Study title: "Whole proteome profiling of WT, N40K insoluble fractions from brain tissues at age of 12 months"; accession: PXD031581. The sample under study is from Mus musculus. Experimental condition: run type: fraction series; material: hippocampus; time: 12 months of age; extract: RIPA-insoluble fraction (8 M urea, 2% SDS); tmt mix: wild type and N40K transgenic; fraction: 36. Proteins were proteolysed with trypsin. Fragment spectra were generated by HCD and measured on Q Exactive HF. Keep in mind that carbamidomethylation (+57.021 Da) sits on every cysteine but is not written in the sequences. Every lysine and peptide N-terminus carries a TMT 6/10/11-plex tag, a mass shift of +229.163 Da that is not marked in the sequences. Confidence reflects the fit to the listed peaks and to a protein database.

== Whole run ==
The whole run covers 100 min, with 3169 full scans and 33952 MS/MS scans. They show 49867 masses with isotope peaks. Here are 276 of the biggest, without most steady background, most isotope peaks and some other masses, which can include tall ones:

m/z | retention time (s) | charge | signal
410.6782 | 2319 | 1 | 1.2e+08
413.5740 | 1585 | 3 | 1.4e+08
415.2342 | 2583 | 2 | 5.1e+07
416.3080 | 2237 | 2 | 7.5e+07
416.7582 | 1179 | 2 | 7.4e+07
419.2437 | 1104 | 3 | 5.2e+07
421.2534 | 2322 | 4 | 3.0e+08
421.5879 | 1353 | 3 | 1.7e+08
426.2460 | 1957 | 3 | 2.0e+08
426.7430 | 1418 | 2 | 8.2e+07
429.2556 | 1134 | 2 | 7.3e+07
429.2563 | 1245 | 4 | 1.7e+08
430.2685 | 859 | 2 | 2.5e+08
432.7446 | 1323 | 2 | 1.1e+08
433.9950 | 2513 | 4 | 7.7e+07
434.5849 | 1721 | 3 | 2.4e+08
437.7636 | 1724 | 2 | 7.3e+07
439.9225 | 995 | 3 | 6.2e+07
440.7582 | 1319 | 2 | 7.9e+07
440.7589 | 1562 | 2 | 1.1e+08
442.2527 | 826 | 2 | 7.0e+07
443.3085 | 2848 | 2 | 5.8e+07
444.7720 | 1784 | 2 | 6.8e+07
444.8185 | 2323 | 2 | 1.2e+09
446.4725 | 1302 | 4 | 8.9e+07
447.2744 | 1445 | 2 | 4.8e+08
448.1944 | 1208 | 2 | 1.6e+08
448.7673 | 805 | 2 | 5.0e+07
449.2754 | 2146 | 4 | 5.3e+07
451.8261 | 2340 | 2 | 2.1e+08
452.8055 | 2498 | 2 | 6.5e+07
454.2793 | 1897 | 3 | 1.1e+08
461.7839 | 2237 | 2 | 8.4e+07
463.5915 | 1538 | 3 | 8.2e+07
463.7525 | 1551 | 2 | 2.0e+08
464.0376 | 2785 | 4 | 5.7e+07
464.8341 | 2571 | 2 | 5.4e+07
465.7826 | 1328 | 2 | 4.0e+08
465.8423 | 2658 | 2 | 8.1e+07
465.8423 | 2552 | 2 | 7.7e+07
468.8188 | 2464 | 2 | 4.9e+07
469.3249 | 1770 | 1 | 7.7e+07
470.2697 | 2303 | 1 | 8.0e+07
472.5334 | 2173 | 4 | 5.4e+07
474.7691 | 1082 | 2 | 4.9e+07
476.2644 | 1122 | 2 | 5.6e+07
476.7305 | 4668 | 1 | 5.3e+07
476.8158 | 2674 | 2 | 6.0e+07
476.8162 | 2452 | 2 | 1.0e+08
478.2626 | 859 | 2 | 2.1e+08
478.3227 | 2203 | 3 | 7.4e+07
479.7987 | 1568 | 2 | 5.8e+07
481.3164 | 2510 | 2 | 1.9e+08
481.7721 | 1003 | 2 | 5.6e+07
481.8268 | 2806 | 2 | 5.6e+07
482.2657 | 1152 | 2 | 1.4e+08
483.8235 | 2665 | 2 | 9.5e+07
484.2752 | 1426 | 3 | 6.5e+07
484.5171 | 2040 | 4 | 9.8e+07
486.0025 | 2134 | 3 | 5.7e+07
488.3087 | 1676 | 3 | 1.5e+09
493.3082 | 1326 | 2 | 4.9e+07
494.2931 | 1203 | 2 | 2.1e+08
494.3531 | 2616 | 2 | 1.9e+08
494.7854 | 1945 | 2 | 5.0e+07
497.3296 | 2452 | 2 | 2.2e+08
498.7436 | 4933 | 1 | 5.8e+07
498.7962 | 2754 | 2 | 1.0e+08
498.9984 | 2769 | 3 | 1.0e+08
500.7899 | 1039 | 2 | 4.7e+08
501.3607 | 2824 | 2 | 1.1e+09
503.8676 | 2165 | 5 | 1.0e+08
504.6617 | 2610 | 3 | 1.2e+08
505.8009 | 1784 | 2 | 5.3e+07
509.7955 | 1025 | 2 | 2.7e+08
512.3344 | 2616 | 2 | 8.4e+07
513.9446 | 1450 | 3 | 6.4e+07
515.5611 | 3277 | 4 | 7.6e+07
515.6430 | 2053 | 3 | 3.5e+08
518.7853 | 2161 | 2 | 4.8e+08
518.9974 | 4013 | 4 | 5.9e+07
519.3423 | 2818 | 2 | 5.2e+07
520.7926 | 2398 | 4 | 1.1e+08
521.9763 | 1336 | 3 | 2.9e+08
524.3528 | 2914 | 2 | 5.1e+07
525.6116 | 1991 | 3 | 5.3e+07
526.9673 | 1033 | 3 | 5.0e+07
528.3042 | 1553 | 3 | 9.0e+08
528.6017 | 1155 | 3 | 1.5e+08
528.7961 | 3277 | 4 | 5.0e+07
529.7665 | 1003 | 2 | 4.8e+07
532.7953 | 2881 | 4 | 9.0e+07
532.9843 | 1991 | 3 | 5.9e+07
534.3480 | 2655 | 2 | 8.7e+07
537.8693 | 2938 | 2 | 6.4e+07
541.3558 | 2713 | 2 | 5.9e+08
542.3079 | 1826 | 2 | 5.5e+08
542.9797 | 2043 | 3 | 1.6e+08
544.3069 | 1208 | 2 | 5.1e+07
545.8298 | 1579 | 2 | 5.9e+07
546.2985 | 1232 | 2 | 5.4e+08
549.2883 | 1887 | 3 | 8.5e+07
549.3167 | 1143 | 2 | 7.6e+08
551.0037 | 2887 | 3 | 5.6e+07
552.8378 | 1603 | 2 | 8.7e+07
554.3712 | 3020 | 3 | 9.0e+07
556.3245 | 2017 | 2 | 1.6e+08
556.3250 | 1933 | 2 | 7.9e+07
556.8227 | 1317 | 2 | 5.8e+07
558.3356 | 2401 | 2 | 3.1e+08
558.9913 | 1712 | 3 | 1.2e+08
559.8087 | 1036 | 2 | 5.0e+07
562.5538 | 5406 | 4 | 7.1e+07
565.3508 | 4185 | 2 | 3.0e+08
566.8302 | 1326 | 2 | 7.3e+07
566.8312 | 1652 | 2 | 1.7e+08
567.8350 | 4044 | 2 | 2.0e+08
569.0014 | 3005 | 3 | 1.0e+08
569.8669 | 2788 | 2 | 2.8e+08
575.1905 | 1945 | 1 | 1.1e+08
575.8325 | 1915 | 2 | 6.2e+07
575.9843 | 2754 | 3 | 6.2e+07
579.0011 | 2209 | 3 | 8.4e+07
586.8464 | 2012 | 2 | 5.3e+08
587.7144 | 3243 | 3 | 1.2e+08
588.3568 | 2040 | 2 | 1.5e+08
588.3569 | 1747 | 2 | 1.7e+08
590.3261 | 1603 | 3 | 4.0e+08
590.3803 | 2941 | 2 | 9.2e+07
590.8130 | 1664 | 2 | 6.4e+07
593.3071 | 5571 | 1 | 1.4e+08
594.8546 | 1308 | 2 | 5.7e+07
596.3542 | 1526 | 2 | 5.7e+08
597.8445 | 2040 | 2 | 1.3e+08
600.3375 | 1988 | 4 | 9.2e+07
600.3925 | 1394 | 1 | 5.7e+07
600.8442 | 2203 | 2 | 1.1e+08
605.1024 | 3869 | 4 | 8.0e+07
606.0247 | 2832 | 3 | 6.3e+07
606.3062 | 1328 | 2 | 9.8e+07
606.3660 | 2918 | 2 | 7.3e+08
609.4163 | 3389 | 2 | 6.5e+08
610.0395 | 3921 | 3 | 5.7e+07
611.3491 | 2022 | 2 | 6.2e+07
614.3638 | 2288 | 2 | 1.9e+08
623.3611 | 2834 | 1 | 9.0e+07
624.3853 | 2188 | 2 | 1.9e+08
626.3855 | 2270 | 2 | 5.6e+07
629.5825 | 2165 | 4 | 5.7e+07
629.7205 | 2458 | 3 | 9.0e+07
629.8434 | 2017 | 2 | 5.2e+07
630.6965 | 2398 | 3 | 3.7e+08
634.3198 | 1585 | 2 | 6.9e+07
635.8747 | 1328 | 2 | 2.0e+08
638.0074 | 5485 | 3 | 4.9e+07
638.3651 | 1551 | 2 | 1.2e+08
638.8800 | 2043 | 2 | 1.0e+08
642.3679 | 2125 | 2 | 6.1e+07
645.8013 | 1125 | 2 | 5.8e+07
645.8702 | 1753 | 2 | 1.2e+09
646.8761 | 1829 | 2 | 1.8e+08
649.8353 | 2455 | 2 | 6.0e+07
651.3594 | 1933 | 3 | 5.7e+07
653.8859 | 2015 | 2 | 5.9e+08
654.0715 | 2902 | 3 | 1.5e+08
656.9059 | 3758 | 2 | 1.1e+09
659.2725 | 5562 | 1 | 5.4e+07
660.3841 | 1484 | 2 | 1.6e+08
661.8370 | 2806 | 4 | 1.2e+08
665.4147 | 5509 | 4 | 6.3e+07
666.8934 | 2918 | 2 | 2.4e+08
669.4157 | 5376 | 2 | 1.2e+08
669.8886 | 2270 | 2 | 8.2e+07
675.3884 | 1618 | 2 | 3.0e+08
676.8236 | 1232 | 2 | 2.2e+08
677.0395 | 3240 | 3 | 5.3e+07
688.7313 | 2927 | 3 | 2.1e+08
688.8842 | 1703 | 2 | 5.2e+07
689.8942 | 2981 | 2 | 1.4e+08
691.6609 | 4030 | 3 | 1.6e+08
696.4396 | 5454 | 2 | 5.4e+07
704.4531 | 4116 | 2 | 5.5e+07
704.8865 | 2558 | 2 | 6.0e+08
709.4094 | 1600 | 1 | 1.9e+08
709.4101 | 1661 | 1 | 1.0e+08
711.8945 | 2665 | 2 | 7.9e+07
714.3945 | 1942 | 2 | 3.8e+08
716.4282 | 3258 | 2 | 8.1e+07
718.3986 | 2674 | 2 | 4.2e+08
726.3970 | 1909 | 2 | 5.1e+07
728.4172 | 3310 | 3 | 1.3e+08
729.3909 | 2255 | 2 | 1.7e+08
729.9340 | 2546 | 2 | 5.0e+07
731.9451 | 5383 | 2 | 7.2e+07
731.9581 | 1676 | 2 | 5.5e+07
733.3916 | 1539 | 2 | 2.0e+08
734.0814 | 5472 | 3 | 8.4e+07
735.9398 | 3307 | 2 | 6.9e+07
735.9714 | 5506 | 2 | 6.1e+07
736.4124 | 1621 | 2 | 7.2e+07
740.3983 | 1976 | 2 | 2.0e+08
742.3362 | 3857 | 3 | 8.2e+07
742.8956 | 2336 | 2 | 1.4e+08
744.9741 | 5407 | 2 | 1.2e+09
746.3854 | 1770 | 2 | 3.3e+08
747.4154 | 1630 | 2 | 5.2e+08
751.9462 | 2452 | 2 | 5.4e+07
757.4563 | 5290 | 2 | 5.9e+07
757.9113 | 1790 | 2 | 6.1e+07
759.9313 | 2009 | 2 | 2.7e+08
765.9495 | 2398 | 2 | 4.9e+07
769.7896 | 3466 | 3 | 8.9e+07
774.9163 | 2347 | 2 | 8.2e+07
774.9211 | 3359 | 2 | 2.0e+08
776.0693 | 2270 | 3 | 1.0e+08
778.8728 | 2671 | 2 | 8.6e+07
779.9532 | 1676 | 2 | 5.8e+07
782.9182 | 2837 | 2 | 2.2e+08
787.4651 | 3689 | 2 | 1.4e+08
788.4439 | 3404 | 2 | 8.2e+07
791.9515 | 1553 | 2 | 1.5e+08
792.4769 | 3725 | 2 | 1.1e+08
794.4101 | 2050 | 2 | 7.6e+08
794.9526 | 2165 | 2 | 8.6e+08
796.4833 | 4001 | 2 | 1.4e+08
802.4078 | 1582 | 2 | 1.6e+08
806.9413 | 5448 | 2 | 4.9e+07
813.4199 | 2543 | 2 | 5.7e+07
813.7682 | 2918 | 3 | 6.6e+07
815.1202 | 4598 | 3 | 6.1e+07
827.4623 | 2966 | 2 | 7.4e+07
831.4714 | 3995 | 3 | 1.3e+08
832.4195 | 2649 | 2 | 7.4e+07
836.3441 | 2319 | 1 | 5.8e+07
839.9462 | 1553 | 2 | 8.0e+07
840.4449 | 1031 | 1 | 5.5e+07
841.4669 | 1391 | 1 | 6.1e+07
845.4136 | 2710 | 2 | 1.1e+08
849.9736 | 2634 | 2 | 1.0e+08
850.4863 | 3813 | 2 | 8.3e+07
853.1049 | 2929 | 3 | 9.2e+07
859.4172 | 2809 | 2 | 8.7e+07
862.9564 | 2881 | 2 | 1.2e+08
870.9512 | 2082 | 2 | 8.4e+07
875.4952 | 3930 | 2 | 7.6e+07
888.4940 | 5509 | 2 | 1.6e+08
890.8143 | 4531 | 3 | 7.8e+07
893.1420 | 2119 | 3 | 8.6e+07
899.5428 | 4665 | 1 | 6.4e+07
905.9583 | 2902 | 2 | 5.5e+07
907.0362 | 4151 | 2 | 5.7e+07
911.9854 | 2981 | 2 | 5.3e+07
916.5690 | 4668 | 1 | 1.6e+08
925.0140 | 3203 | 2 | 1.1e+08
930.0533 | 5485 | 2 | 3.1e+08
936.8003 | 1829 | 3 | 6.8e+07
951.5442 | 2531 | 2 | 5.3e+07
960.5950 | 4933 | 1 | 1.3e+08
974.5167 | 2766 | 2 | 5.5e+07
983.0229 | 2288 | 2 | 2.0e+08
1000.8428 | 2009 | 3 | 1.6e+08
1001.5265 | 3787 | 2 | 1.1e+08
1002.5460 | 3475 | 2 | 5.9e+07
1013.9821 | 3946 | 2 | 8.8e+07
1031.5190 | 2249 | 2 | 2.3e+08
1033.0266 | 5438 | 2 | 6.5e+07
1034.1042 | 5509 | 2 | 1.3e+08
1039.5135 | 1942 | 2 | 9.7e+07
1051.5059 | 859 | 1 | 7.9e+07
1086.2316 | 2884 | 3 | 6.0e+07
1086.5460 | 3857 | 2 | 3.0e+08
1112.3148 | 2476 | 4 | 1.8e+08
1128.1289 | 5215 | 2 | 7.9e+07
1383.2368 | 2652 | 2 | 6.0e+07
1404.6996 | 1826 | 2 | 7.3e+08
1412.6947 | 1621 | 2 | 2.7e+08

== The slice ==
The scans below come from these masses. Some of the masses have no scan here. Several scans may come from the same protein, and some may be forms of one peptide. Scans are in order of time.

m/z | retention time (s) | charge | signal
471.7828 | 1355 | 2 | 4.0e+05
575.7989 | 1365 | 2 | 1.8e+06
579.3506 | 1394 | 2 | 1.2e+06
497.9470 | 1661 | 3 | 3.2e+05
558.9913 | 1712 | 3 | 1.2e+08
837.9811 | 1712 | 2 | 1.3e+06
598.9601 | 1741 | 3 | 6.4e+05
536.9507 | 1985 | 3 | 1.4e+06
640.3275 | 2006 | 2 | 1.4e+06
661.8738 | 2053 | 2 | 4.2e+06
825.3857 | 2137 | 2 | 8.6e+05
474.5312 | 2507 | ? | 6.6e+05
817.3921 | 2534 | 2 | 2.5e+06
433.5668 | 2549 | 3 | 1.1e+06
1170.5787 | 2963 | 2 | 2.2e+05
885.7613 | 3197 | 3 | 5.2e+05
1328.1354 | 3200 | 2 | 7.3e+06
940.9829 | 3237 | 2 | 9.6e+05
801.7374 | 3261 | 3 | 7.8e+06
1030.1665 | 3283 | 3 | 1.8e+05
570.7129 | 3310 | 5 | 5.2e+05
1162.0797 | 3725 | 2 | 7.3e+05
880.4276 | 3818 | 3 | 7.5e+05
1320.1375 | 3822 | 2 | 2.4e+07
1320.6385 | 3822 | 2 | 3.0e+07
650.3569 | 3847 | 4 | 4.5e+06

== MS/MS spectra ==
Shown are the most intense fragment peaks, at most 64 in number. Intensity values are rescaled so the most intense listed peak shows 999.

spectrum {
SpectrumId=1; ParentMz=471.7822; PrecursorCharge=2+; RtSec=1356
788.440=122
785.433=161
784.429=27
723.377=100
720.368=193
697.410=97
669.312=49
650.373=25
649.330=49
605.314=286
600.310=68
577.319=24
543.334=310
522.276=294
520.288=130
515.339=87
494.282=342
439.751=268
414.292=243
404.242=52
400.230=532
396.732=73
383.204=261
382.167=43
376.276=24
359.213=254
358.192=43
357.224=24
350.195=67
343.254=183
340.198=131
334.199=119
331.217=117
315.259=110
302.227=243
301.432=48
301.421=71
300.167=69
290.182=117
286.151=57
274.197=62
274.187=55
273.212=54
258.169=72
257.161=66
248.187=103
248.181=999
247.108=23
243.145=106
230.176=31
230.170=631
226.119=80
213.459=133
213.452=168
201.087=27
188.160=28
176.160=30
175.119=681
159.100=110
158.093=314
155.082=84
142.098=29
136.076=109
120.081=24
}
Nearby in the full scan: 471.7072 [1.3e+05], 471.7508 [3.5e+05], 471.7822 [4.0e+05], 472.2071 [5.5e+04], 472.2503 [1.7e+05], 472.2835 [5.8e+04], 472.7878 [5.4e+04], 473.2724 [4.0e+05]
Rank 1: LAEPGAR
Estimated probability: 0.90
From: Ring finger protein 39 (Rnf39, A2RT81)
What each peak is: 158.093 is y1-NH3; 175.119 is y1; 226.119 is PGA internal; 230.170 is tag ion; 286.151 is y3-NH3; 315.259 is a1; 343.254 is b1; 383.204 is y4-NH3; 400.230 is y4; 414.292 is b2; 515.339 is a3; 543.334 is b3; 600.310 is y6; 697.410 is b5

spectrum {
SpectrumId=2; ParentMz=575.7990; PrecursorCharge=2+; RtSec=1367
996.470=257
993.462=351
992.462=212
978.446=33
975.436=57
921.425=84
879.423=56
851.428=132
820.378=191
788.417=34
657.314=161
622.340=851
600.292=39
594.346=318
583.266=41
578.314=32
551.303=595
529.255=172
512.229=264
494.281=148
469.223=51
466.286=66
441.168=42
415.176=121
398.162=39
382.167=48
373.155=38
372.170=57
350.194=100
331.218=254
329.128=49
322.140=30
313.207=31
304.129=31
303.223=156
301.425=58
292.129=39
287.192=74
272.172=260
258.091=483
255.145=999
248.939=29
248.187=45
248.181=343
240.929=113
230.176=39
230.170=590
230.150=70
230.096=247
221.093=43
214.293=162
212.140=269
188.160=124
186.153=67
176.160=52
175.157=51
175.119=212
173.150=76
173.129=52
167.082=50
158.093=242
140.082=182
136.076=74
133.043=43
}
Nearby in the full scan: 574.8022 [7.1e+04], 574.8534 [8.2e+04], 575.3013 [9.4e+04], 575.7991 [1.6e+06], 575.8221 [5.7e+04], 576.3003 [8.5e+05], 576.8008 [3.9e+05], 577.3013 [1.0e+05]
Rank 1: TYGAPCPR
Estimated probability: 0.99
From: 182 kDa tankyrase-1-binding protein (Tnks1bp1, P58871)
What each peak is: 133.043 is immonium C(cam); 136.076 is immonium Y; 158.093 is y1-NH3; 175.119 is y1; 221.093 is YG internal; 230.096 is PC-CO internal; 230.170 is tag ion; 255.145 is y2-NH3; 258.091 is PC internal; 272.172 is y2; 292.129 is YGA internal; 303.223 is a1; 329.128 is APC internal; 331.218 is b1; 415.176 is y3-NH3; 466.286 is a2; 494.281 is b2; 512.229 is y4-NH3; 529.255 is y4; 551.303 is b3; 583.266 is y5-NH3; 594.346 is a4; 600.292 is y5; 622.340 is b4; 657.314 is y6; 820.378 is y7; 851.428 is a6; 879.423 is b6

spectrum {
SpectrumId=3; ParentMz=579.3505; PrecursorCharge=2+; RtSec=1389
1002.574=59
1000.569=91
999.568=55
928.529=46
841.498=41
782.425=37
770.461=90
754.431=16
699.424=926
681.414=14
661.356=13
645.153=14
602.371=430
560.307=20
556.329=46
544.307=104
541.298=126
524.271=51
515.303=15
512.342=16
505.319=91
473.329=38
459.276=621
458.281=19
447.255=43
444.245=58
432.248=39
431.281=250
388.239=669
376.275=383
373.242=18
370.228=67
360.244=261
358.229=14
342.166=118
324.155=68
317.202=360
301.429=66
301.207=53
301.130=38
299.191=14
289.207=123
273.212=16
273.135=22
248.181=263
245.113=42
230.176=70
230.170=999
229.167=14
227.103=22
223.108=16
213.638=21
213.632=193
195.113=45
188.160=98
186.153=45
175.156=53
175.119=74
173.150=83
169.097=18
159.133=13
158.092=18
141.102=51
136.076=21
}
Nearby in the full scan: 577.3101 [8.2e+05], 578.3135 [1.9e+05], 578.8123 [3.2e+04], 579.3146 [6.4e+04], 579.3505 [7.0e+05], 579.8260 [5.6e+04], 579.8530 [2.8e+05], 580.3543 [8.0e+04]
Rank 1: SAAPPEK
Estimated probability: 0.99
From: Microtubule-associated serine/threonine-protein kinase 4 (Mast4, Q811L6)
What each peak is: 141.102 is AP-CO internal; 169.097 is AP internal; 195.113 is PP internal; 227.103 is PE internal; 230.170 is tag ion; 289.207 is a1; 317.202 is b1; 324.155 is PPE internal; 360.244 is a2; 370.228 is b2-H2O; 376.275 is y1; 388.239 is b2; 431.281 is a3; 459.276 is b3; 505.319 is y2; 556.329 is b4; 602.371 is y3; 681.414 is y4-H2O; 699.424 is y4; 754.431 is a6; 770.461 is y5; 782.425 is b6; 841.498 is y6

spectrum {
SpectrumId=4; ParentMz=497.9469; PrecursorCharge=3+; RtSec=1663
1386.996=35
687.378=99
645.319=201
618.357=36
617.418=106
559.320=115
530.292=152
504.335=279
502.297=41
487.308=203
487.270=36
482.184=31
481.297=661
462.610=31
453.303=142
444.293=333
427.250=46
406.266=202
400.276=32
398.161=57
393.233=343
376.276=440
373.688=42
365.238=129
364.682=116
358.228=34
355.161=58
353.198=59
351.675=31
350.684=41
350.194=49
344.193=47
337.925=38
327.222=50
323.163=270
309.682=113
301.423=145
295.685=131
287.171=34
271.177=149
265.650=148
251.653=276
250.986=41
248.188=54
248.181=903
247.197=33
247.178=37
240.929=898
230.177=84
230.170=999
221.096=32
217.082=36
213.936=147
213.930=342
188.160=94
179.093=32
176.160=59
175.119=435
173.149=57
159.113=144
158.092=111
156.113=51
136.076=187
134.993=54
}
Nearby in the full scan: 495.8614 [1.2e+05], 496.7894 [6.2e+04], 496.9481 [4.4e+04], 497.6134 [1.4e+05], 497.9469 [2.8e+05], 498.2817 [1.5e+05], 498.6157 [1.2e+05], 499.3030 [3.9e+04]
Rank 1: YHDTELQK
Estimated probability: 0.99
From: Protein Aster-B (Gramd1b, Q80TI0)
What each peak is: 136.076 is immonium Y; 230.170 is tag ion; 265.650 is b2++; 323.163 is b3++; 364.682 is b4-H2O++; 365.238 is a1; 373.688 is b4++; 376.276 is y1; 393.233 is b1; 487.308 is y2-NH3; 502.297 is a2; 504.335 is y2; 530.292 is b2; 617.418 is y3; 645.319 is b3

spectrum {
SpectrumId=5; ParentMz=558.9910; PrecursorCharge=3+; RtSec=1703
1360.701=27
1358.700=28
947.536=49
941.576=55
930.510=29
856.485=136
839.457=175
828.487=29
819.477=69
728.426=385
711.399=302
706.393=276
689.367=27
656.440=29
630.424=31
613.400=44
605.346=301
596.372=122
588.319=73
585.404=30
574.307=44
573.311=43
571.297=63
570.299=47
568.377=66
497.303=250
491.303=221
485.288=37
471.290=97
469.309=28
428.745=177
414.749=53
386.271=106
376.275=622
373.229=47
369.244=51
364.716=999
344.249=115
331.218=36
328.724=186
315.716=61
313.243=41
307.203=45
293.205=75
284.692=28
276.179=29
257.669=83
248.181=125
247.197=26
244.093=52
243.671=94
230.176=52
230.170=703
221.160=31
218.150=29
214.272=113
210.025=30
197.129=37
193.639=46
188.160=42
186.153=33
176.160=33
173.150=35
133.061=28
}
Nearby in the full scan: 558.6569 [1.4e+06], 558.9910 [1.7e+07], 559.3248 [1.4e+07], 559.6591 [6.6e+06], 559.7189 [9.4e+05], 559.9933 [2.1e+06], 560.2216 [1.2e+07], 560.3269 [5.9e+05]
Rank 1: RQVDQLTNDK
Estimated probability: 0.99
From: Vimentin (Vim, P20152)
What each peak is: 193.639 is b1++; 230.170 is tag ion; 244.093 is DQ internal; 257.669 is b2++; 307.203 is b3++; 364.716 is b4++; 376.275 is y1; 386.271 is b1; 428.745 is b5++; 485.288 is b6++; 491.303 is y2; 497.303 is b2-NH3; 585.404 is a3; 588.319 is y3-NH3; 596.372 is b3-NH3; 605.346 is y3; 613.400 is b3; 689.367 is y4-NH3; 706.393 is y4; 711.399 is b4-NH3; 728.426 is b4; 819.477 is y5; 828.487 is a5; 839.457 is b5-NH3; 856.485 is b5; 930.510 is y6-NH3; 947.536 is y6

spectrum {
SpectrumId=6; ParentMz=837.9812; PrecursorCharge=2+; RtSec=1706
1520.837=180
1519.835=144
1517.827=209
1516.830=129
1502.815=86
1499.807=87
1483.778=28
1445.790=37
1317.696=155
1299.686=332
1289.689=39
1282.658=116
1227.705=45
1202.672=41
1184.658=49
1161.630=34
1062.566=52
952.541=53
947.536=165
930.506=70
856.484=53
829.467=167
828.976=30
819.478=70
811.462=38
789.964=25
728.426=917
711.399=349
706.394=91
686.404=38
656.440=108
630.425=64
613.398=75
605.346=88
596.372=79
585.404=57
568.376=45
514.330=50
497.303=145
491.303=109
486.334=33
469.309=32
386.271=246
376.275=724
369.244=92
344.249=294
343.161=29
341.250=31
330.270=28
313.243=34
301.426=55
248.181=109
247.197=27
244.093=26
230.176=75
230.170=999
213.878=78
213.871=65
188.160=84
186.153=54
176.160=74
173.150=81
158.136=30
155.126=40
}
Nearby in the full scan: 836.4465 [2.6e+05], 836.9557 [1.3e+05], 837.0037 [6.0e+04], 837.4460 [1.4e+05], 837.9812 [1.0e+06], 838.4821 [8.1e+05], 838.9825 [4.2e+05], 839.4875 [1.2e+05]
Same neutral mass as scan 5, in a different charge state and at about the same time. Shared peaks include scan 5's b4, b5, y1, y2, y3, y4, y5 and y6.
Rank 1: RQVDQLTNDK
Estimated probability: 0.99
From: Vimentin (Vim, P20152)
What each peak is: 230.170 is tag ion; 244.093 is DQ internal; 343.161 is QVD internal; 376.275 is y1; 386.271 is b1; 486.334 is a2; 491.303 is y2; 497.303 is b2-NH3; 514.330 is b2; 585.404 is a3; 596.372 is b3-NH3; 605.346 is y3; 613.398 is b3; 706.394 is y4; 711.399 is b4-NH3; 728.426 is b4; 819.478 is y5; 828.976 is p-H2O++; 829.467 is p-NH3++; 856.484 is b5; 930.506 is y6-NH3; 947.536 is y6; 952.541 is b6-NH3; 1062.566 is y7; 1161.630 is y8; 1184.658 is b8; 1282.658 is b9-NH3; 1289.689 is y9; 1299.686 is b9

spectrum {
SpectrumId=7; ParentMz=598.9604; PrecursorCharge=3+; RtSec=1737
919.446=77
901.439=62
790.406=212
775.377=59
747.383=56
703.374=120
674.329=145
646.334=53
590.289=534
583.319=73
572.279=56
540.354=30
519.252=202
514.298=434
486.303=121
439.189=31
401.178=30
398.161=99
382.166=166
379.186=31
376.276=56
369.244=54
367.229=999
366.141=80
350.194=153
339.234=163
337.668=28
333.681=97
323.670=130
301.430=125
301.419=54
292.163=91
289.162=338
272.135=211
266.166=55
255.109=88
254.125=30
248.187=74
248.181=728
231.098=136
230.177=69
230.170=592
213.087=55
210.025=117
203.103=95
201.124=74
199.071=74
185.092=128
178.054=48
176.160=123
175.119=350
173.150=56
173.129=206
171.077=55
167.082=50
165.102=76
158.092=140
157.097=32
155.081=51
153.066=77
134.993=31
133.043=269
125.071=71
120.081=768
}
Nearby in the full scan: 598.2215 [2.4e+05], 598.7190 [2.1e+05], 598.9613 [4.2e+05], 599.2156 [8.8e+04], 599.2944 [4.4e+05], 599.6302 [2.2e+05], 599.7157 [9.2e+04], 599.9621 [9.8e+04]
Rank 1: HFCTTESIATENR
Estimated probability: 0.99
From: Microtubule-associated serine/threonine-protein kinase 4 (Mast4, Q811L6)
What each peak is: 120.081 is immonium F; 133.043 is immonium C(cam); 158.092 is y1-NH3; 173.129 is SI-CO internal; 175.119 is y1; 185.092 is TT-H2O internal; 201.124 is SI internal; 203.103 is TT internal; 213.087 is TE-H2O internal; 230.170 is tag ion; 231.098 is TE internal; 272.135 is y2-NH3; 289.162 is y2; 337.668 is b3++; 339.234 is a1; 367.229 is b1; 379.186 is b4-H2O++; 401.178 is y3-NH3; 486.303 is a2; 514.298 is b2; 519.252 is y4; 572.279 is y5-H2O; 590.289 is y5; 646.334 is a3; 674.329 is b3; 703.374 is y6; 747.383 is a4; 775.377 is b4; 790.406 is y7; 901.439 is y8-H2O; 919.446 is y8

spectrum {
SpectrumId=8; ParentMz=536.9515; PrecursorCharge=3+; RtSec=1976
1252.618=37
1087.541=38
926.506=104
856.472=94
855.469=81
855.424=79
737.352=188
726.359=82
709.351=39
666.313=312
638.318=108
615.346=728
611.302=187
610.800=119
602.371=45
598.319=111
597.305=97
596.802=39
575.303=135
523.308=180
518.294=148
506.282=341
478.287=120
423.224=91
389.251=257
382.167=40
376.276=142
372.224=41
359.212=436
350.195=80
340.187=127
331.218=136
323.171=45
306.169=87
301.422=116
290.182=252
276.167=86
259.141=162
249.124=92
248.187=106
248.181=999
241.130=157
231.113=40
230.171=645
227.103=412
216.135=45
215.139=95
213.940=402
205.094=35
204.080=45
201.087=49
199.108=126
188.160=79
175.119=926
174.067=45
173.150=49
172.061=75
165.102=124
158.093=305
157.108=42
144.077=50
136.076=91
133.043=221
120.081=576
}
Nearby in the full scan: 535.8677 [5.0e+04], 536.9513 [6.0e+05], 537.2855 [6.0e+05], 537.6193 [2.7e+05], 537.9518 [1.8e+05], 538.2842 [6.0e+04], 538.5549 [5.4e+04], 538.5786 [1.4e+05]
Rank 1: EFCATRPELTR
Estimated probability: 0.99
From: G protein-coupled receptor kinase 6 (Grk6, O70293)
What each peak is: 120.081 is immonium F; 133.043 is immonium C(cam); 157.108 is y1-H2O; 158.093 is y1-NH3; 175.119 is y1; 199.108 is PE-CO internal; 215.139 is LT internal; 227.103 is PE internal; 230.171 is tag ion; 259.141 is y2-NH3; 276.167 is y2; 331.218 is a1; 340.187 is PEL internal; 359.212 is b1; 372.224 is y3-NH3; 389.251 is y3; 478.287 is a2; 506.282 is b2; 518.294 is y4; 598.319 is y5-NH3; 610.800 is b8++; 615.346 is y5; 638.318 is a3; 666.313 is b3; 709.351 is b10-NH3++; 737.352 is b4; 855.469 is y7-NH3; 926.506 is y8-NH3

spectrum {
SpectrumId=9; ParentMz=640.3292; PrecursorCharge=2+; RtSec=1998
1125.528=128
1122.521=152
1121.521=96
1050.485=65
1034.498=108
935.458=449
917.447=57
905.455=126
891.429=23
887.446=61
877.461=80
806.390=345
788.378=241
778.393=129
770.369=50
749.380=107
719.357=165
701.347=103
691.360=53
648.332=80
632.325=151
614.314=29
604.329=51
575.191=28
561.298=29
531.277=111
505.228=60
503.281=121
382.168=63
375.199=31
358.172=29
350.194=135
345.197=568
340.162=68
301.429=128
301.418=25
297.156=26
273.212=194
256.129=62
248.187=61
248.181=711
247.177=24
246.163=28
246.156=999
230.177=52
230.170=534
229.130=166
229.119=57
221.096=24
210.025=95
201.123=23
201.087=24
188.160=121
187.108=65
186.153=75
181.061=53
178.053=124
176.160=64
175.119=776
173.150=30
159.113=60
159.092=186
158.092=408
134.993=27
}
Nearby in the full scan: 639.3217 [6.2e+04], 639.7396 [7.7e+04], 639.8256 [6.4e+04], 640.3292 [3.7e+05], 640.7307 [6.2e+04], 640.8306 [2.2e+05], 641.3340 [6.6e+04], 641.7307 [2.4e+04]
Rank 1: DWTSSVEAR
Estimated probability: 0.99
From: 182 kDa tankyrase-1-binding protein (Tnks1bp1, P58871)
What each peak is: 158.092 is y1-NH3; 159.092 is immonium W; 159.113 is SV-CO internal; 175.119 is y1; 187.108 is SV internal; 201.087 is EA internal; 201.123 is VE-CO internal; 229.119 is VE internal; 229.130 is y2-NH3; 230.170 is tag ion; 246.156 is y2; 345.197 is b1; 358.172 is y3-NH3; 375.199 is y3; 503.281 is a2; 531.277 is b2; 561.298 is y5; 604.329 is a3; 614.314 is b3-H2O; 632.325 is b3; 648.332 is y6; 691.360 is a4; 701.347 is b4-H2O; 719.357 is b4; 749.380 is y7; 778.393 is a5; 788.378 is b5-H2O; 806.390 is b5; 877.461 is a6; 887.446 is b6-H2O; 905.455 is b6; 917.447 is y8-H2O; 935.458 is y8; 1034.498 is b7

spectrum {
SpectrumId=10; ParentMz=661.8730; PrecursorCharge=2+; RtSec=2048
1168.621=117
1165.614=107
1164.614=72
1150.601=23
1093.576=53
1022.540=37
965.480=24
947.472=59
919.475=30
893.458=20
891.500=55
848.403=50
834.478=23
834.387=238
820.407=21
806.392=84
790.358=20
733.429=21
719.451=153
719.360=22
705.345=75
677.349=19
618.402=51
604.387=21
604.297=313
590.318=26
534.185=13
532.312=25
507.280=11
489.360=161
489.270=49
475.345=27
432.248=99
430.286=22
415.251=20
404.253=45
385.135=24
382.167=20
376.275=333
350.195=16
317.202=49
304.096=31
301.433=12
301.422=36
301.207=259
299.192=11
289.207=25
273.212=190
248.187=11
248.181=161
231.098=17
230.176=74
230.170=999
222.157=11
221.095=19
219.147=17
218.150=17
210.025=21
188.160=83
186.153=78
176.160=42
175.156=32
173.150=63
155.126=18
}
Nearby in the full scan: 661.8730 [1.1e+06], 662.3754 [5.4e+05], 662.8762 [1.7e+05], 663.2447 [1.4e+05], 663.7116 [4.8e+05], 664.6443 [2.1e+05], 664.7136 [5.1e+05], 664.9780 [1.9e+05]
Rank 1: AMGDTEIK
Estimated probability: 0.99
From: Coatomer subunit beta' (Copb2, O55029)
What each peak is: 230.170 is tag ion; 231.098 is TE internal; 273.212 is a1; 301.207 is b1; 304.096 is MGD internal; 376.275 is y1; 404.253 is a2; 432.248 is b2; 489.270 is b3; 489.360 is y2; 604.297 is b4; 618.402 is y3; 677.349 is a5; 705.345 is b5; 719.451 is y4; 806.392 is a6; 834.387 is b6; 834.478 is y5; 891.500 is y6; 919.475 is a7; 947.472 is b7; 1022.540 is y7

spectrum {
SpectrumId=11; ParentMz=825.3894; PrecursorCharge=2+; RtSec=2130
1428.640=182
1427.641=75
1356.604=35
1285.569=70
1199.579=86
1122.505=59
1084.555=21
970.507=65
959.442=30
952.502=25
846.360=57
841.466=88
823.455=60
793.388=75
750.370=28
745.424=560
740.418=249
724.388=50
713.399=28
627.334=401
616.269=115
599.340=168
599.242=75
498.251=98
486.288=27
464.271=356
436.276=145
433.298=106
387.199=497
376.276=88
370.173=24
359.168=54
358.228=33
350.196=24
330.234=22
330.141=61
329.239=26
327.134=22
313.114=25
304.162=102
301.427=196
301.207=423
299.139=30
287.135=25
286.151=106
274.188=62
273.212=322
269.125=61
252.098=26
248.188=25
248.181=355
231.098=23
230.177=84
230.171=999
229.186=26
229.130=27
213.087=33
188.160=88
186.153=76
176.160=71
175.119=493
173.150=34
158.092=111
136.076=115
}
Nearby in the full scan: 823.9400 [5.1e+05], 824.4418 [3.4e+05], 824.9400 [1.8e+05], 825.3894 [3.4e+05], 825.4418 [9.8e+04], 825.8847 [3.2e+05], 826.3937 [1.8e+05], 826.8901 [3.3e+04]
Rank 1: AYYLTENDM[Oxidation]ER
Estimated probability: 0.99
From: Syndetin (Vps50, Q8CI71)
What each peak is: 136.076 is immonium Y; 158.092 is y1-NH3; 175.119 is y1; 213.087 is TE-H2O internal; 230.171 is tag ion; 231.098 is TE internal; 273.212 is a1; 286.151 is y2-H2O; 287.135 is y2-NH3; 299.139 is YY-CO internal; 301.207 is b1; 304.162 is y2; 327.134 is YY internal; 387.199 is y3-CH4SO; 436.276 is a2; 464.271 is b2; 599.340 is a3; 616.269 is y5-CH4SO; 627.334 is b3; 740.418 is b4; 793.388 is p-CH4SO++; 823.455 is b5-H2O; 841.466 is b5; 846.360 is y7-CH4SO; 952.502 is b6-H2O; 959.442 is y8-CH4SO; 970.507 is b6; 1084.555 is b7; 1122.505 is y9-CH4SO; 1199.579 is b8; 1285.569 is y10-CH4SO

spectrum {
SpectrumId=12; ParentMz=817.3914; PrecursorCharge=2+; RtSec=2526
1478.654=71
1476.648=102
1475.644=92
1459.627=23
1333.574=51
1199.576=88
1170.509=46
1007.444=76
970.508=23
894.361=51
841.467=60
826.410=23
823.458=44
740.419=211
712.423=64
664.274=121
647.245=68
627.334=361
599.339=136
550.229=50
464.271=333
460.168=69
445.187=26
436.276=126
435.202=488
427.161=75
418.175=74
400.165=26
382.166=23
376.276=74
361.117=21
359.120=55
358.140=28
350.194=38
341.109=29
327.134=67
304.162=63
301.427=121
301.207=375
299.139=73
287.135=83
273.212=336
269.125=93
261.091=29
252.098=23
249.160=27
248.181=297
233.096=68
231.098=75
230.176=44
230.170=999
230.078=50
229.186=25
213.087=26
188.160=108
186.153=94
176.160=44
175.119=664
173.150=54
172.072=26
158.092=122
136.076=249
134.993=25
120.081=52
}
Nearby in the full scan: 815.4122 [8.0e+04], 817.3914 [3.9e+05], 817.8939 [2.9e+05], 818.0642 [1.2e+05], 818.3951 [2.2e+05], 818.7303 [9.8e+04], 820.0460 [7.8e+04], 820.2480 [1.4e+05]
Compared with scan 11, this peptide measures about 16.00 Da lighter. The peaks in common include scan 11's b2, b3, b4, b5, b6, b8, y1 and y2.
Rank 1: AYYLTENDMER
Estimated probability: 0.99
From: Syndetin (Vps50, Q8CI71)
What each peak is: 136.076 is immonium Y; 158.092 is y1-NH3; 175.119 is y1; 213.087 is TE-H2O internal; 230.078 is ND internal; 230.170 is tag ion; 231.098 is TE internal; 233.096 is ME-CO internal; 261.091 is ME internal; 273.212 is a1; 287.135 is y2-NH3; 299.139 is YY-CO internal; 301.207 is b1; 304.162 is y2; 327.134 is YY internal; 341.109 is END-H2O internal; 359.120 is END internal; 361.117 is NDM internal; 418.175 is y3-NH3; 435.202 is y3; 436.276 is a2; 460.168 is TEND internal; 464.271 is b2; 550.229 is y4; 599.339 is a3; 627.334 is b3; 647.245 is y5-NH3; 664.274 is y5; 712.423 is a4; 740.419 is b4; 823.458 is b5-H2O; 841.467 is b5; 894.361 is y7; 970.508 is b6; 1007.444 is y8; 1170.509 is y9; 1199.576 is b8; 1333.574 is y10

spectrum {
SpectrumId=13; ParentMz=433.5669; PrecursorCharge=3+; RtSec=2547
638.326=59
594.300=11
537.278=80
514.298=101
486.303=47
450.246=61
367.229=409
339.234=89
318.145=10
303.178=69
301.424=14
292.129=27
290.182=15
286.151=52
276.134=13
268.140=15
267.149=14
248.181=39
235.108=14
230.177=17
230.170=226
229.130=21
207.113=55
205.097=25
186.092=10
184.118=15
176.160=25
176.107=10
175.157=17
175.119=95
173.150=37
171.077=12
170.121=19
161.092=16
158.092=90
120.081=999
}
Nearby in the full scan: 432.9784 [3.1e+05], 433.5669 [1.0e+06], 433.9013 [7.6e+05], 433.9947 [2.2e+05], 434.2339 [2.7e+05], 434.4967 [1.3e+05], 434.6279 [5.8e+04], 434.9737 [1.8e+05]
Rank 1: HFFTSFGAR
Estimated probability: 0.99
From: Protein Aster-B (Gramd1b, Q80TI0) (or a close relative)
What each peak is: 120.081 is immonium F; 158.092 is y1-NH3; 175.119 is y1; 184.118 is b1++; 205.097 is FG internal; 207.113 is SF-CO internal; 229.130 is y2-NH3; 230.170 is tag ion; 235.108 is SF internal; 276.134 is FGA internal; 286.151 is y3-NH3; 292.129 is SFG internal; 303.178 is y3; 339.234 is a1; 367.229 is b1; 450.246 is y4; 486.303 is a2; 514.298 is b2; 537.278 is y5; 638.326 is y6

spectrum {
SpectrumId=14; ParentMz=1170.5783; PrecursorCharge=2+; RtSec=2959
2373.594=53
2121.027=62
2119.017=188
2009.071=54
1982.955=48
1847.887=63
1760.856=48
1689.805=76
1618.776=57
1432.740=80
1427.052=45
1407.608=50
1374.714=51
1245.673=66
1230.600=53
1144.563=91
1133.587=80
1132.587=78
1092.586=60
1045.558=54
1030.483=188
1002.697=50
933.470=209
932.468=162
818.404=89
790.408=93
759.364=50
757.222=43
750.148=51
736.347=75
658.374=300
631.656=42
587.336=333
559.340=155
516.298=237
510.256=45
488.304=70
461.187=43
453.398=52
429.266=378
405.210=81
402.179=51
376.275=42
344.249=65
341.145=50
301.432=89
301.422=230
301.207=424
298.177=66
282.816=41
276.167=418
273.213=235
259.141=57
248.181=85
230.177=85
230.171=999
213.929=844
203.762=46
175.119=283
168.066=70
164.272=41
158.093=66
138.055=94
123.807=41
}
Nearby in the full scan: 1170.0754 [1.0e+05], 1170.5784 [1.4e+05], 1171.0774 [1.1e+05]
Rank 1: AQSAACM[Oxidation]EISLPVTTEETR at M+1
Estimated probability: 0.99
From: Syntaxin-binding protein 5-like (Stxbp5l, Q5DQR4)
What each peak is: 158.093 is y1-NH3; 175.119 is y1; 230.171 is tag ion; 259.141 is y2-NH3; 273.213 is a1; 276.167 is y2; 298.177 is SLP internal; 301.207 is b1; 405.210 is y3; 429.266 is b2; 461.187 is TTEE internal; 488.304 is a3; 516.298 is b3; 559.340 is a4; 587.336 is b4; 658.374 is b5; 736.347 is y6; 790.408 is a6; 818.404 is b6; 932.468 is y8; 933.470 is y8 M+1; 1030.483 is b8-CH4SO; 1045.558 is y9; 1132.587 is y10; 1133.587 is y10 M+1; 1230.600 is b10-CH4SO; 1245.673 is y11; 1374.714 is y12

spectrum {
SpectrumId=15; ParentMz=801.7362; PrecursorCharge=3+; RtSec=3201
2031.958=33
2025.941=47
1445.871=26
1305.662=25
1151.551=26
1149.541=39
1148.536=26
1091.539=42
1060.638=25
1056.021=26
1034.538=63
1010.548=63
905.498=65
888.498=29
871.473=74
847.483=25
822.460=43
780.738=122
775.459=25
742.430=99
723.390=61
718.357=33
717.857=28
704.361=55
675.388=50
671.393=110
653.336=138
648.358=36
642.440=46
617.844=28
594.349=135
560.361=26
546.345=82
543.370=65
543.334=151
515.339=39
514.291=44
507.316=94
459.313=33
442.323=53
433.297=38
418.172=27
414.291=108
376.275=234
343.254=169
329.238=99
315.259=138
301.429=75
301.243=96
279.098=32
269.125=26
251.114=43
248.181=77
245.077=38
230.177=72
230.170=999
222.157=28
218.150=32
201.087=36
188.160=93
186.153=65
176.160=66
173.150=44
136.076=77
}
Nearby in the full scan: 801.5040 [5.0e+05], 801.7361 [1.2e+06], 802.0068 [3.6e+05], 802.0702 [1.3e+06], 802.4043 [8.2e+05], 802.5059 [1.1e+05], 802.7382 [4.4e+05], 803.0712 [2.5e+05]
Rank 1: LAEQAERYDEM[Oxidation]VESMK
Estimated probability: 0.99
From: 14-3-3 protein epsilon (Ywhae, P62259)
What each peak is: 136.076 is immonium Y; 230.170 is tag ion; 315.259 is a1; 343.254 is b1; 376.275 is y1; 414.291 is b2; 507.316 is y2; 514.291 is b7++; 515.339 is a3; 543.334 is b3; 594.349 is y3; 653.336 is b9++; 671.393 is b4; 717.857 is b10++; 718.357 is b10++ M+1; 723.390 is y4; 742.430 is b5; 822.460 is y5; 871.473 is b6; 905.498 is y6-CH4SO; 1010.548 is b7-NH3; 1034.538 is y7-CH4SO; 1305.662 is b9

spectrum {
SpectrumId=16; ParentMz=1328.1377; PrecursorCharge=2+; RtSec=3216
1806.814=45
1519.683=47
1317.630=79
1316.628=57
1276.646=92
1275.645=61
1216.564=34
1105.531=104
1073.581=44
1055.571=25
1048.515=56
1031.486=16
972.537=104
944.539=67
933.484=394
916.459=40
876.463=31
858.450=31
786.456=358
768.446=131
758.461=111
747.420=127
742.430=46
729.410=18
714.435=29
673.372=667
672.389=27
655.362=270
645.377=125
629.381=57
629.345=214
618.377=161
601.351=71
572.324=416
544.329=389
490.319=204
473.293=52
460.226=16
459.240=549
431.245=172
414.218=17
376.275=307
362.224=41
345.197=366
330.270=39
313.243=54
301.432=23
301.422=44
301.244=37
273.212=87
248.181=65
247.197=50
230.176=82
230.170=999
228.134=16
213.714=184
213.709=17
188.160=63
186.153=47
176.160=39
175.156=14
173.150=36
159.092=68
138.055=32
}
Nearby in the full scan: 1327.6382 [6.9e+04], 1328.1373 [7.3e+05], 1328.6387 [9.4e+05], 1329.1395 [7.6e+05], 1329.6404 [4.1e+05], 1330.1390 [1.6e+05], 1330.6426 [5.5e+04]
Rank 1: DNLTLWTSDM[Oxidation]QGDGEEQNK
Estimated probability: 0.99
From: 14-3-3 protein epsilon (Ywhae, P62259)
What each peak is: 159.092 is immonium W; 228.134 is NL internal; 230.170 is tag ion; 345.197 is b1; 376.275 is y1; 431.245 is a2; 459.240 is b2; 473.293 is y2-NH3; 490.319 is y2; 544.329 is a3; 572.324 is b3; 601.351 is y3-NH3; 618.377 is y3; 645.377 is a4; 655.362 is b4-H2O; 673.372 is b4; 729.410 is y4-H2O; 747.420 is y4; 758.461 is a5; 768.446 is b5-H2O; 786.456 is b5; 858.450 is y5-H2O; 876.463 is y5; 916.459 is y6-NH3; 933.484 is y6; 944.539 is a6; 972.537 is b6; 1031.486 is y7-NH3; 1048.515 is y7; 1055.571 is b7-H2O; 1073.581 is b7; 1105.531 is y8; 1216.564 is y9-NH3; 1275.645 is b9; 1276.646 is b9 M+1; 1316.628 is y10-CH4SO; 1317.630 is y10-CH4SO M+1

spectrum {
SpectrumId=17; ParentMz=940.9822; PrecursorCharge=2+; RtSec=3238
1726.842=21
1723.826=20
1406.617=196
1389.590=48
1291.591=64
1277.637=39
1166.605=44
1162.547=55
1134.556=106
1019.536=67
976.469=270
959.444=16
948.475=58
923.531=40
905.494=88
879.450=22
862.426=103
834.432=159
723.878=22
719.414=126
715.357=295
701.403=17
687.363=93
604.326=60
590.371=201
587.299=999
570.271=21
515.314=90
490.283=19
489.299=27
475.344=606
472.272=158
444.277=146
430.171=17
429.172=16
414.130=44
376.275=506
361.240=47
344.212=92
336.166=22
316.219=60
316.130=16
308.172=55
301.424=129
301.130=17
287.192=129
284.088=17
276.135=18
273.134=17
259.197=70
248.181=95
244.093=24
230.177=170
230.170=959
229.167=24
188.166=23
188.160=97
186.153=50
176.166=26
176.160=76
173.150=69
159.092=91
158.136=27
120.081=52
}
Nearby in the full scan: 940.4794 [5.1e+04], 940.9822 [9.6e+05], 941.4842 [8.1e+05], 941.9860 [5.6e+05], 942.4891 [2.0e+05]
Rank 1: GGQDQFNWEDVK
Estimated probability: 0.99
From: Multiple myeloma tumor-associated protein 2 homolog (Mmtag2, Q99LX5)
What each peak is: 120.081 is immonium F; 159.092 is immonium W; 230.170 is tag ion; 244.093 is QD internal; 259.197 is a1; 273.134 is NW-CO internal; 276.135 is QF internal; 287.192 is b1; 301.130 is NW internal; 316.130 is WE internal; 316.219 is a2; 344.212 is b2; 376.275 is y1; 429.172 is GQDQ internal; 430.171 is NWE internal; 444.277 is a3; 472.272 is b3; 475.344 is y2; 570.271 is b4-NH3; 587.299 is b4; 590.371 is y3; 687.363 is a5; 701.403 is y4-H2O; 715.357 is b5; 719.414 is y4; 834.432 is a6; 862.426 is b6; 905.494 is y5; 948.475 is a7; 959.444 is b7-NH3; 976.469 is b7; 1019.536 is y6; 1134.556 is a8; 1162.547 is b8; 1166.605 is y7; 1277.637 is y8-NH3; 1291.591 is b9; 1389.590 is b10-NH3; 1406.617 is b10

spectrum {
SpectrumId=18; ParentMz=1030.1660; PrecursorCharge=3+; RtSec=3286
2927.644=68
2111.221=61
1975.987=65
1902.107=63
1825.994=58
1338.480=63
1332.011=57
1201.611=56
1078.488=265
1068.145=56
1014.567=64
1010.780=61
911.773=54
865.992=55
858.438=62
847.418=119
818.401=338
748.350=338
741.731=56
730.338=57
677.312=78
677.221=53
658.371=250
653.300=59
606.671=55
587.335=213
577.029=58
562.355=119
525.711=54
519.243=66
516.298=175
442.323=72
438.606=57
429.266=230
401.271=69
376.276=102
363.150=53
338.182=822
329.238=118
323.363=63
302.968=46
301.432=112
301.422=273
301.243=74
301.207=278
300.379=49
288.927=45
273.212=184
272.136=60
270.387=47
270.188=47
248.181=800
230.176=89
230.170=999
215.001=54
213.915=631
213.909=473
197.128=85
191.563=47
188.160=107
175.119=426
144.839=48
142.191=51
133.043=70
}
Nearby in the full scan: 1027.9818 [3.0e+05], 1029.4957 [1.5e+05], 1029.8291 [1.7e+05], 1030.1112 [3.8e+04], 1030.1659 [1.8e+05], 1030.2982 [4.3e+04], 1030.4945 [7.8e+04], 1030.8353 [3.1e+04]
Rank 1: AQSAACMEISLPVTTEETRENSYNR at M+2
Estimated probability: 0.90
From: Syntaxin-binding protein 5-like (Stxbp5l, Q5DQR4)
What each peak is: 133.043 is immonium C(cam); 175.119 is y1; 230.170 is tag ion; 272.136 is y2-NH3; 273.212 is a1; 301.207 is b1; 401.271 is a2; 429.266 is b2; 516.298 is b3; 587.335 is b4; 653.300 is y5; 658.371 is b5; 818.401 is b6; 1078.488 is b8

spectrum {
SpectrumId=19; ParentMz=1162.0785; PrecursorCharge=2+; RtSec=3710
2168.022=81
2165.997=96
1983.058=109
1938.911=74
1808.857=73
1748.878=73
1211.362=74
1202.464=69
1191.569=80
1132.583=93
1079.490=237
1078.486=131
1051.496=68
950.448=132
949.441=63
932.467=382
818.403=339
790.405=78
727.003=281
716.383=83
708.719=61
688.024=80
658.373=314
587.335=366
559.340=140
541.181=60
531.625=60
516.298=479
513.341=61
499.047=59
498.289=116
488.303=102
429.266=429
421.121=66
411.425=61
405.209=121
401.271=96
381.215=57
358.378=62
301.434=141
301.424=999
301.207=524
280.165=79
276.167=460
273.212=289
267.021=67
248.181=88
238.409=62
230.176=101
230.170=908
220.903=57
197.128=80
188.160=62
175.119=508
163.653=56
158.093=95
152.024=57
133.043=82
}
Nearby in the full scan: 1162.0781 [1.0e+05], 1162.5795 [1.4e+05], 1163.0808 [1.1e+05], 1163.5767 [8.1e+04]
Rank 1: AQSAACMEISLPVTTEETR
Estimated probability: 0.99
From: Syntaxin-binding protein 5-like (Stxbp5l, Q5DQR4)
What each peak is: 133.043 is immonium C(cam); 158.093 is y1-NH3; 175.119 is y1; 197.128 is PV internal; 230.170 is tag ion; 273.212 is a1; 276.167 is y2; 301.207 is b1; 401.271 is a2; 405.209 is y3; 421.121 is CME internal; 429.266 is b2; 488.303 is a3; 498.289 is b3-H2O; 516.298 is b3; 559.340 is a4; 587.335 is b4; 658.373 is b5; 790.405 is a6; 818.403 is b6; 932.467 is y8; 949.441 is b7; 1078.486 is b8; 1132.583 is y10; 1191.569 is b9

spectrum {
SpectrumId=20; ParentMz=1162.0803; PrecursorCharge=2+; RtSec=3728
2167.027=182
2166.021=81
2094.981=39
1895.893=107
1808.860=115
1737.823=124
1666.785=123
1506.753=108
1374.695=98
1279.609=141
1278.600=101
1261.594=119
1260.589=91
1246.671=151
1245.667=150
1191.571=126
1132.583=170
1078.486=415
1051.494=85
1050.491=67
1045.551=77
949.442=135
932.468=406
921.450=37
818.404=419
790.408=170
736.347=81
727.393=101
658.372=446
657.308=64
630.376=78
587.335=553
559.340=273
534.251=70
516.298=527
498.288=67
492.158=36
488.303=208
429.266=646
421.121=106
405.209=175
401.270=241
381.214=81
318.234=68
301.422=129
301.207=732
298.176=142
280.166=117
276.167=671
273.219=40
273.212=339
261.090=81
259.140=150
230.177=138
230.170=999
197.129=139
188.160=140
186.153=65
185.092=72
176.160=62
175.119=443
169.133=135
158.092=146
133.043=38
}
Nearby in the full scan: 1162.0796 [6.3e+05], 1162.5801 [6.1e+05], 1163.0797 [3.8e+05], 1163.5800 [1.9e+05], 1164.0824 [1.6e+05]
Same precursor as scan 19 and at about the same time. The peaks in common include scan 19's b7, b8, b9, y1, y2, y3, y8 and y10.
Rank 1: AQSAACMEISLPVTTEETR
Estimated probability: 0.99
From: Syntaxin-binding protein 5-like (Stxbp5l, Q5DQR4)
What each peak is: 133.043 is immonium C(cam); 158.092 is y1-NH3; 169.133 is PV-CO internal; 175.119 is y1; 197.129 is PV internal; 230.170 is tag ion; 259.140 is y2-NH3; 261.090 is ME internal; 273.212 is a1; 276.167 is y2; 280.166 is SLP-H2O internal; 298.176 is SLP internal; 301.207 is b1; 401.270 is a2; 405.209 is y3; 421.121 is CME internal; 429.266 is b2; 488.303 is a3; 492.158 is ACME internal; 498.288 is b3-H2O; 516.298 is b3; 534.251 is y4; 559.340 is a4; 587.335 is b4; 630.376 is a5; 657.308 is PVTTEE internal; 658.372 is b5; 736.347 is y6; 790.408 is a6; 818.404 is b6; 921.450 is a7; 932.468 is y8; 949.442 is b7; 1045.551 is y9; 1050.491 is a8; 1051.494 is a8 M+1; 1078.486 is b8; 1132.583 is y10; 1191.571 is b9; 1245.667 is y11; 1246.671 is y11 M+1; 1260.589 is b10-H2O; 1261.594 is b10-H2O M+1; 1278.600 is b10; 1279.609 is b10 M+1

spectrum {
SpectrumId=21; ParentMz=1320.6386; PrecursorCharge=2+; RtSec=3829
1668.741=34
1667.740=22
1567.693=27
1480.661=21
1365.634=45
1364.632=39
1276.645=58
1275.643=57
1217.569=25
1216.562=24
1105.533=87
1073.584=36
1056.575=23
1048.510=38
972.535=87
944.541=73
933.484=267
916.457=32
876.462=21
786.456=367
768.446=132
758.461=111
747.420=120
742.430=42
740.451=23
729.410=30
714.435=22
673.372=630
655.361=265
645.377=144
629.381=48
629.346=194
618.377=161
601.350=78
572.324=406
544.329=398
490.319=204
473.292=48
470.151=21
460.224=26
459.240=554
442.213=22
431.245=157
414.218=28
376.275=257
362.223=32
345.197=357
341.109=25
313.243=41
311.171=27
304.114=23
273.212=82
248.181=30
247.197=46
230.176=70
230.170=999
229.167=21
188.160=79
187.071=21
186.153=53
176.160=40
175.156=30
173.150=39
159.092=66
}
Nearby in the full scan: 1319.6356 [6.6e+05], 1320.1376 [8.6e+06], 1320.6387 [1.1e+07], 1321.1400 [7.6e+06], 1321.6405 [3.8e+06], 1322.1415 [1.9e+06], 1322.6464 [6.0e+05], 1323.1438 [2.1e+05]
Rank 1: DNLTLWTSDMQGDGEEQNK at M+1
Estimated probability: 0.85
From: 14-3-3 protein epsilon (Ywhae, P62259)
What each peak is: 159.092 is immonium W; 187.071 is GE internal; 230.170 is tag ion; 304.114 is TSD internal; 345.197 is b1; 376.275 is y1; 431.245 is a2; 442.213 is b2-NH3; 459.240 is b2; 473.292 is y2-NH3; 490.319 is y2; 544.329 is a3; 572.324 is b3; 601.350 is y3-NH3; 618.377 is y3; 645.377 is a4; 655.361 is b4-H2O; 673.372 is b4; 729.410 is y4-H2O; 747.420 is y4; 758.461 is a5; 768.446 is b5-H2O; 786.456 is b5; 876.462 is y5; 916.457 is y6-NH3; 933.484 is y6; 944.541 is a6; 972.535 is b6; 1048.510 is y7; 1073.584 is b7; 1105.533 is y8; 1216.562 is y9-NH3; 1217.569 is y9-NH3 M+1; 1275.643 is b9; 1276.645 is b9 M+1; 1364.632 is y10; 1365.634 is y10 M+1; 1667.740 is y13; 1668.741 is y13 M+1

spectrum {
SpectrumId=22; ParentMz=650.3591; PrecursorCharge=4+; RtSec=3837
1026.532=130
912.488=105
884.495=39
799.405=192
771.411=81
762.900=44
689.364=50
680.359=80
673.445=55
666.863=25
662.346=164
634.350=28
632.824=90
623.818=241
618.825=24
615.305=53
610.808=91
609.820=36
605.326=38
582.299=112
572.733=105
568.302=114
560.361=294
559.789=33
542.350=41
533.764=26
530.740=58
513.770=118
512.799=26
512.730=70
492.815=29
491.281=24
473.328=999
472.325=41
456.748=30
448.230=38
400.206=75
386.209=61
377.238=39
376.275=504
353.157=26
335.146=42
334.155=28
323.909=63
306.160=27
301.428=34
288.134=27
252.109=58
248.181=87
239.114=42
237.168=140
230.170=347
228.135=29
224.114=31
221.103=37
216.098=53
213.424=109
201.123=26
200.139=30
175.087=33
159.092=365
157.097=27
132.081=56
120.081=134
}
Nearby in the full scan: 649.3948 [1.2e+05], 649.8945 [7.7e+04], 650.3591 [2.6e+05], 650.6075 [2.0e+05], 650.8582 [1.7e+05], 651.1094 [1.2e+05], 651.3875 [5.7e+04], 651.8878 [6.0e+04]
Rank 1: FNGGGHINHTIFWTNLSPK
Estimated probability: 0.99
From: Superoxide dismutase [Mn], mitochondrial (Sod2, P09671)
What each peak is: 120.081 is immonium F; 159.092 is immonium W; 200.139 is IN-CO internal; 201.123 is LS internal; 216.098 is TN internal; 221.103 is HT-H2O internal; 224.114 is NH-CO internal; 228.135 is IN internal; 230.170 is tag ion; 237.168 is y2++; 239.114 is HT internal; 252.109 is NH internal; 288.134 is WT internal; 306.160 is FW-CO internal; 334.155 is FW internal; 335.146 is NHT-H2O internal; 353.157 is NHT internal; 376.275 is y1; 377.238 is b1; 400.206 is b6++; 448.230 is b7-NH3++; 456.748 is b7++; 473.328 is y2; 491.281 is b2; 513.770 is b8++; 542.350 is y3-H2O; 560.361 is y3; 582.299 is b9++; 605.326 is b4; 623.818 is b10-H2O++; 632.824 is b10++; 634.350 is a5; 662.346 is b5; 673.445 is y4; 680.359 is b16+++; 689.364 is b11++; 762.900 is b12++; 771.411 is a6; 799.405 is b6; 884.495 is a7; 912.488 is b7; 1026.532 is b8

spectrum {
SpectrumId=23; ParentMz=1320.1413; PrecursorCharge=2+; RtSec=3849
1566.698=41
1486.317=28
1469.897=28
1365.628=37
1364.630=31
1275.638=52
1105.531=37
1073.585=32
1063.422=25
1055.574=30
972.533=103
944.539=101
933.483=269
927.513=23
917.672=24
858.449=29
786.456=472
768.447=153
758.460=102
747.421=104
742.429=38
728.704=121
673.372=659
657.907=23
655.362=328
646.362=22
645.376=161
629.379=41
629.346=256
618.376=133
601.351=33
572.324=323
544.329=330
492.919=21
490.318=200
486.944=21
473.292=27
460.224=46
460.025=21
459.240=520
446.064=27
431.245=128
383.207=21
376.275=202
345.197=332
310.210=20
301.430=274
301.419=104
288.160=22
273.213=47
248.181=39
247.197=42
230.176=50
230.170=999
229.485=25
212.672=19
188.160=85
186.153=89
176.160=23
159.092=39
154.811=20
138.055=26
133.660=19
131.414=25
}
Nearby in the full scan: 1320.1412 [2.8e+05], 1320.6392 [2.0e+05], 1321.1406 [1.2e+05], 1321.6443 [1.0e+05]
Compared with scan 16, this peptide measures about 15.99 Da lighter. The peaks in common include scan 16's b7, b9, y1, y2, y3, y4, y6 and y8.
Rank 1: DNLTLWTSDMQGDGEEQNK
Estimated probability: 0.99
From: 14-3-3 protein epsilon (Ywhae, P62259)
What each peak is: 159.092 is immonium W; 230.170 is tag ion; 345.197 is b1; 376.275 is y1; 431.245 is a2; 459.240 is b2; 473.292 is y2-NH3; 490.318 is y2; 544.329 is a3; 572.324 is b3; 601.351 is y3-NH3; 618.376 is y3; 645.376 is a4; 655.362 is b4-H2O; 673.372 is b4; 747.421 is y4; 758.460 is a5; 768.447 is b5-H2O; 786.456 is b5; 858.449 is y5-H2O; 933.483 is y6; 944.539 is a6; 972.533 is b6; 1055.574 is b7-H2O; 1073.585 is b7; 1105.531 is y8; 1275.638 is b9; 1364.630 is y10; 1365.628 is y10 M+1; 1566.698 is y12

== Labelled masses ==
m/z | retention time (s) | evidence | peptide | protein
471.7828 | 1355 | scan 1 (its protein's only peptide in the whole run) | LAEPGAR | Rnf39 (rests on one peptide)
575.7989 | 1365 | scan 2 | TYGAPCPR | Tnks1bp1
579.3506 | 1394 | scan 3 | SAAPPEK | Mast4
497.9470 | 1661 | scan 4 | YHDTELQK | Gramd1b
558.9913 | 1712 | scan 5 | RQVDQLTNDK | Vim
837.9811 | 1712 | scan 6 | RQVDQLTNDK | Vim
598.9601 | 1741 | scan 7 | HFCTTESIATENR | Mast4
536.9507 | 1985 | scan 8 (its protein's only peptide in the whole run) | EFCATRPELTR | Grk6 (rests on one peptide)
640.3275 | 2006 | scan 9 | DWTSSVEAR | Tnks1bp1
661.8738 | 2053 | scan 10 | AMGDTEIK | Copb2
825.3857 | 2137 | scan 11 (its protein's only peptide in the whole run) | AYYLTENDM[Oxidation]ER | Vps50 (rests on one peptide)
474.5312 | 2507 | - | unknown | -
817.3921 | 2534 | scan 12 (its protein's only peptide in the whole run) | AYYLTENDMER | Vps50 (rests on one peptide)
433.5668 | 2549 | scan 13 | HFFTSFGAR | Gramd1b (or a close relative)
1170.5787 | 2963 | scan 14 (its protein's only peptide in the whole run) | AQSAACM[Oxidation]EISLPVTTEETR at M+1 | Stxbp5l (rests on one peptide)
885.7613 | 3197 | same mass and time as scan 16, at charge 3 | DNLTLWTSDM[Oxidation]QGDGEEQNK | Ywhae
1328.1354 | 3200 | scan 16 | DNLTLWTSDM[Oxidation]QGDGEEQNK | Ywhae
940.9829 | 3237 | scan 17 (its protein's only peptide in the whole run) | GGQDQFNWEDVK | Mmtag2 (rests on one peptide)
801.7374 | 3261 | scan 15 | LAEQAERYDEM[Oxidation]VESMK | Ywhae
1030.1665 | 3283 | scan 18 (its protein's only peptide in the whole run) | AQSAACMEISLPVTTEETRENSYNR at M+2 | Stxbp5l (rests on one peptide)
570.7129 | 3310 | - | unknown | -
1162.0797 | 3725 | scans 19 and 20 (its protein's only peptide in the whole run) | AQSAACMEISLPVTTEETR | Stxbp5l (rests on one peptide)
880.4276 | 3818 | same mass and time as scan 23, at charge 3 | DNLTLWTSDMQGDGEEQNK | Ywhae
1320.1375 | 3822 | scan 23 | DNLTLWTSDMQGDGEEQNK | Ywhae
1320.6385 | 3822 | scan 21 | DNLTLWTSDMQGDGEEQNK at M+1 | Ywhae
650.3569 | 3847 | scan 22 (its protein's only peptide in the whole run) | FNGGGHINHTIFWTNLSPK | Sod2 (rests on one peptide)

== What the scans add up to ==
- Scans 2 and 9: 2 peptides of 182 kDa tankyrase-1-binding protein (Tnks1bp1, P58871). These scans cover residues 201-208 and 1219-1227 of its 1720 residues.
- Scans 3 and 7: 2 peptides of Microtubule-associated serine/threonine-protein kinase 4 (Mast4, Q811L6). These scans cover residues 329-341 and 2448-2454 of its 2618 residues.
- Scans 4 and 13: 2 peptides of Protein Aster-B (Gramd1b, Q80TI0). These scans cover residues 181-189 and 688-695 of its 738 residues. 1 of the peptides could also come from a close relative.
- Scans 14, 18, 19 and 20: 2 peptides of Syntaxin-binding protein 5-like (Stxbp5l, Q5DQR4). These scans cover residues 790-814 of its 1185 residues.
- Scans 15, 16, 21 and 23: 2 peptides of 14-3-3 protein epsilon (Ywhae, P62259). These scans cover residues 13-28 and 226-244 of its 255 residues.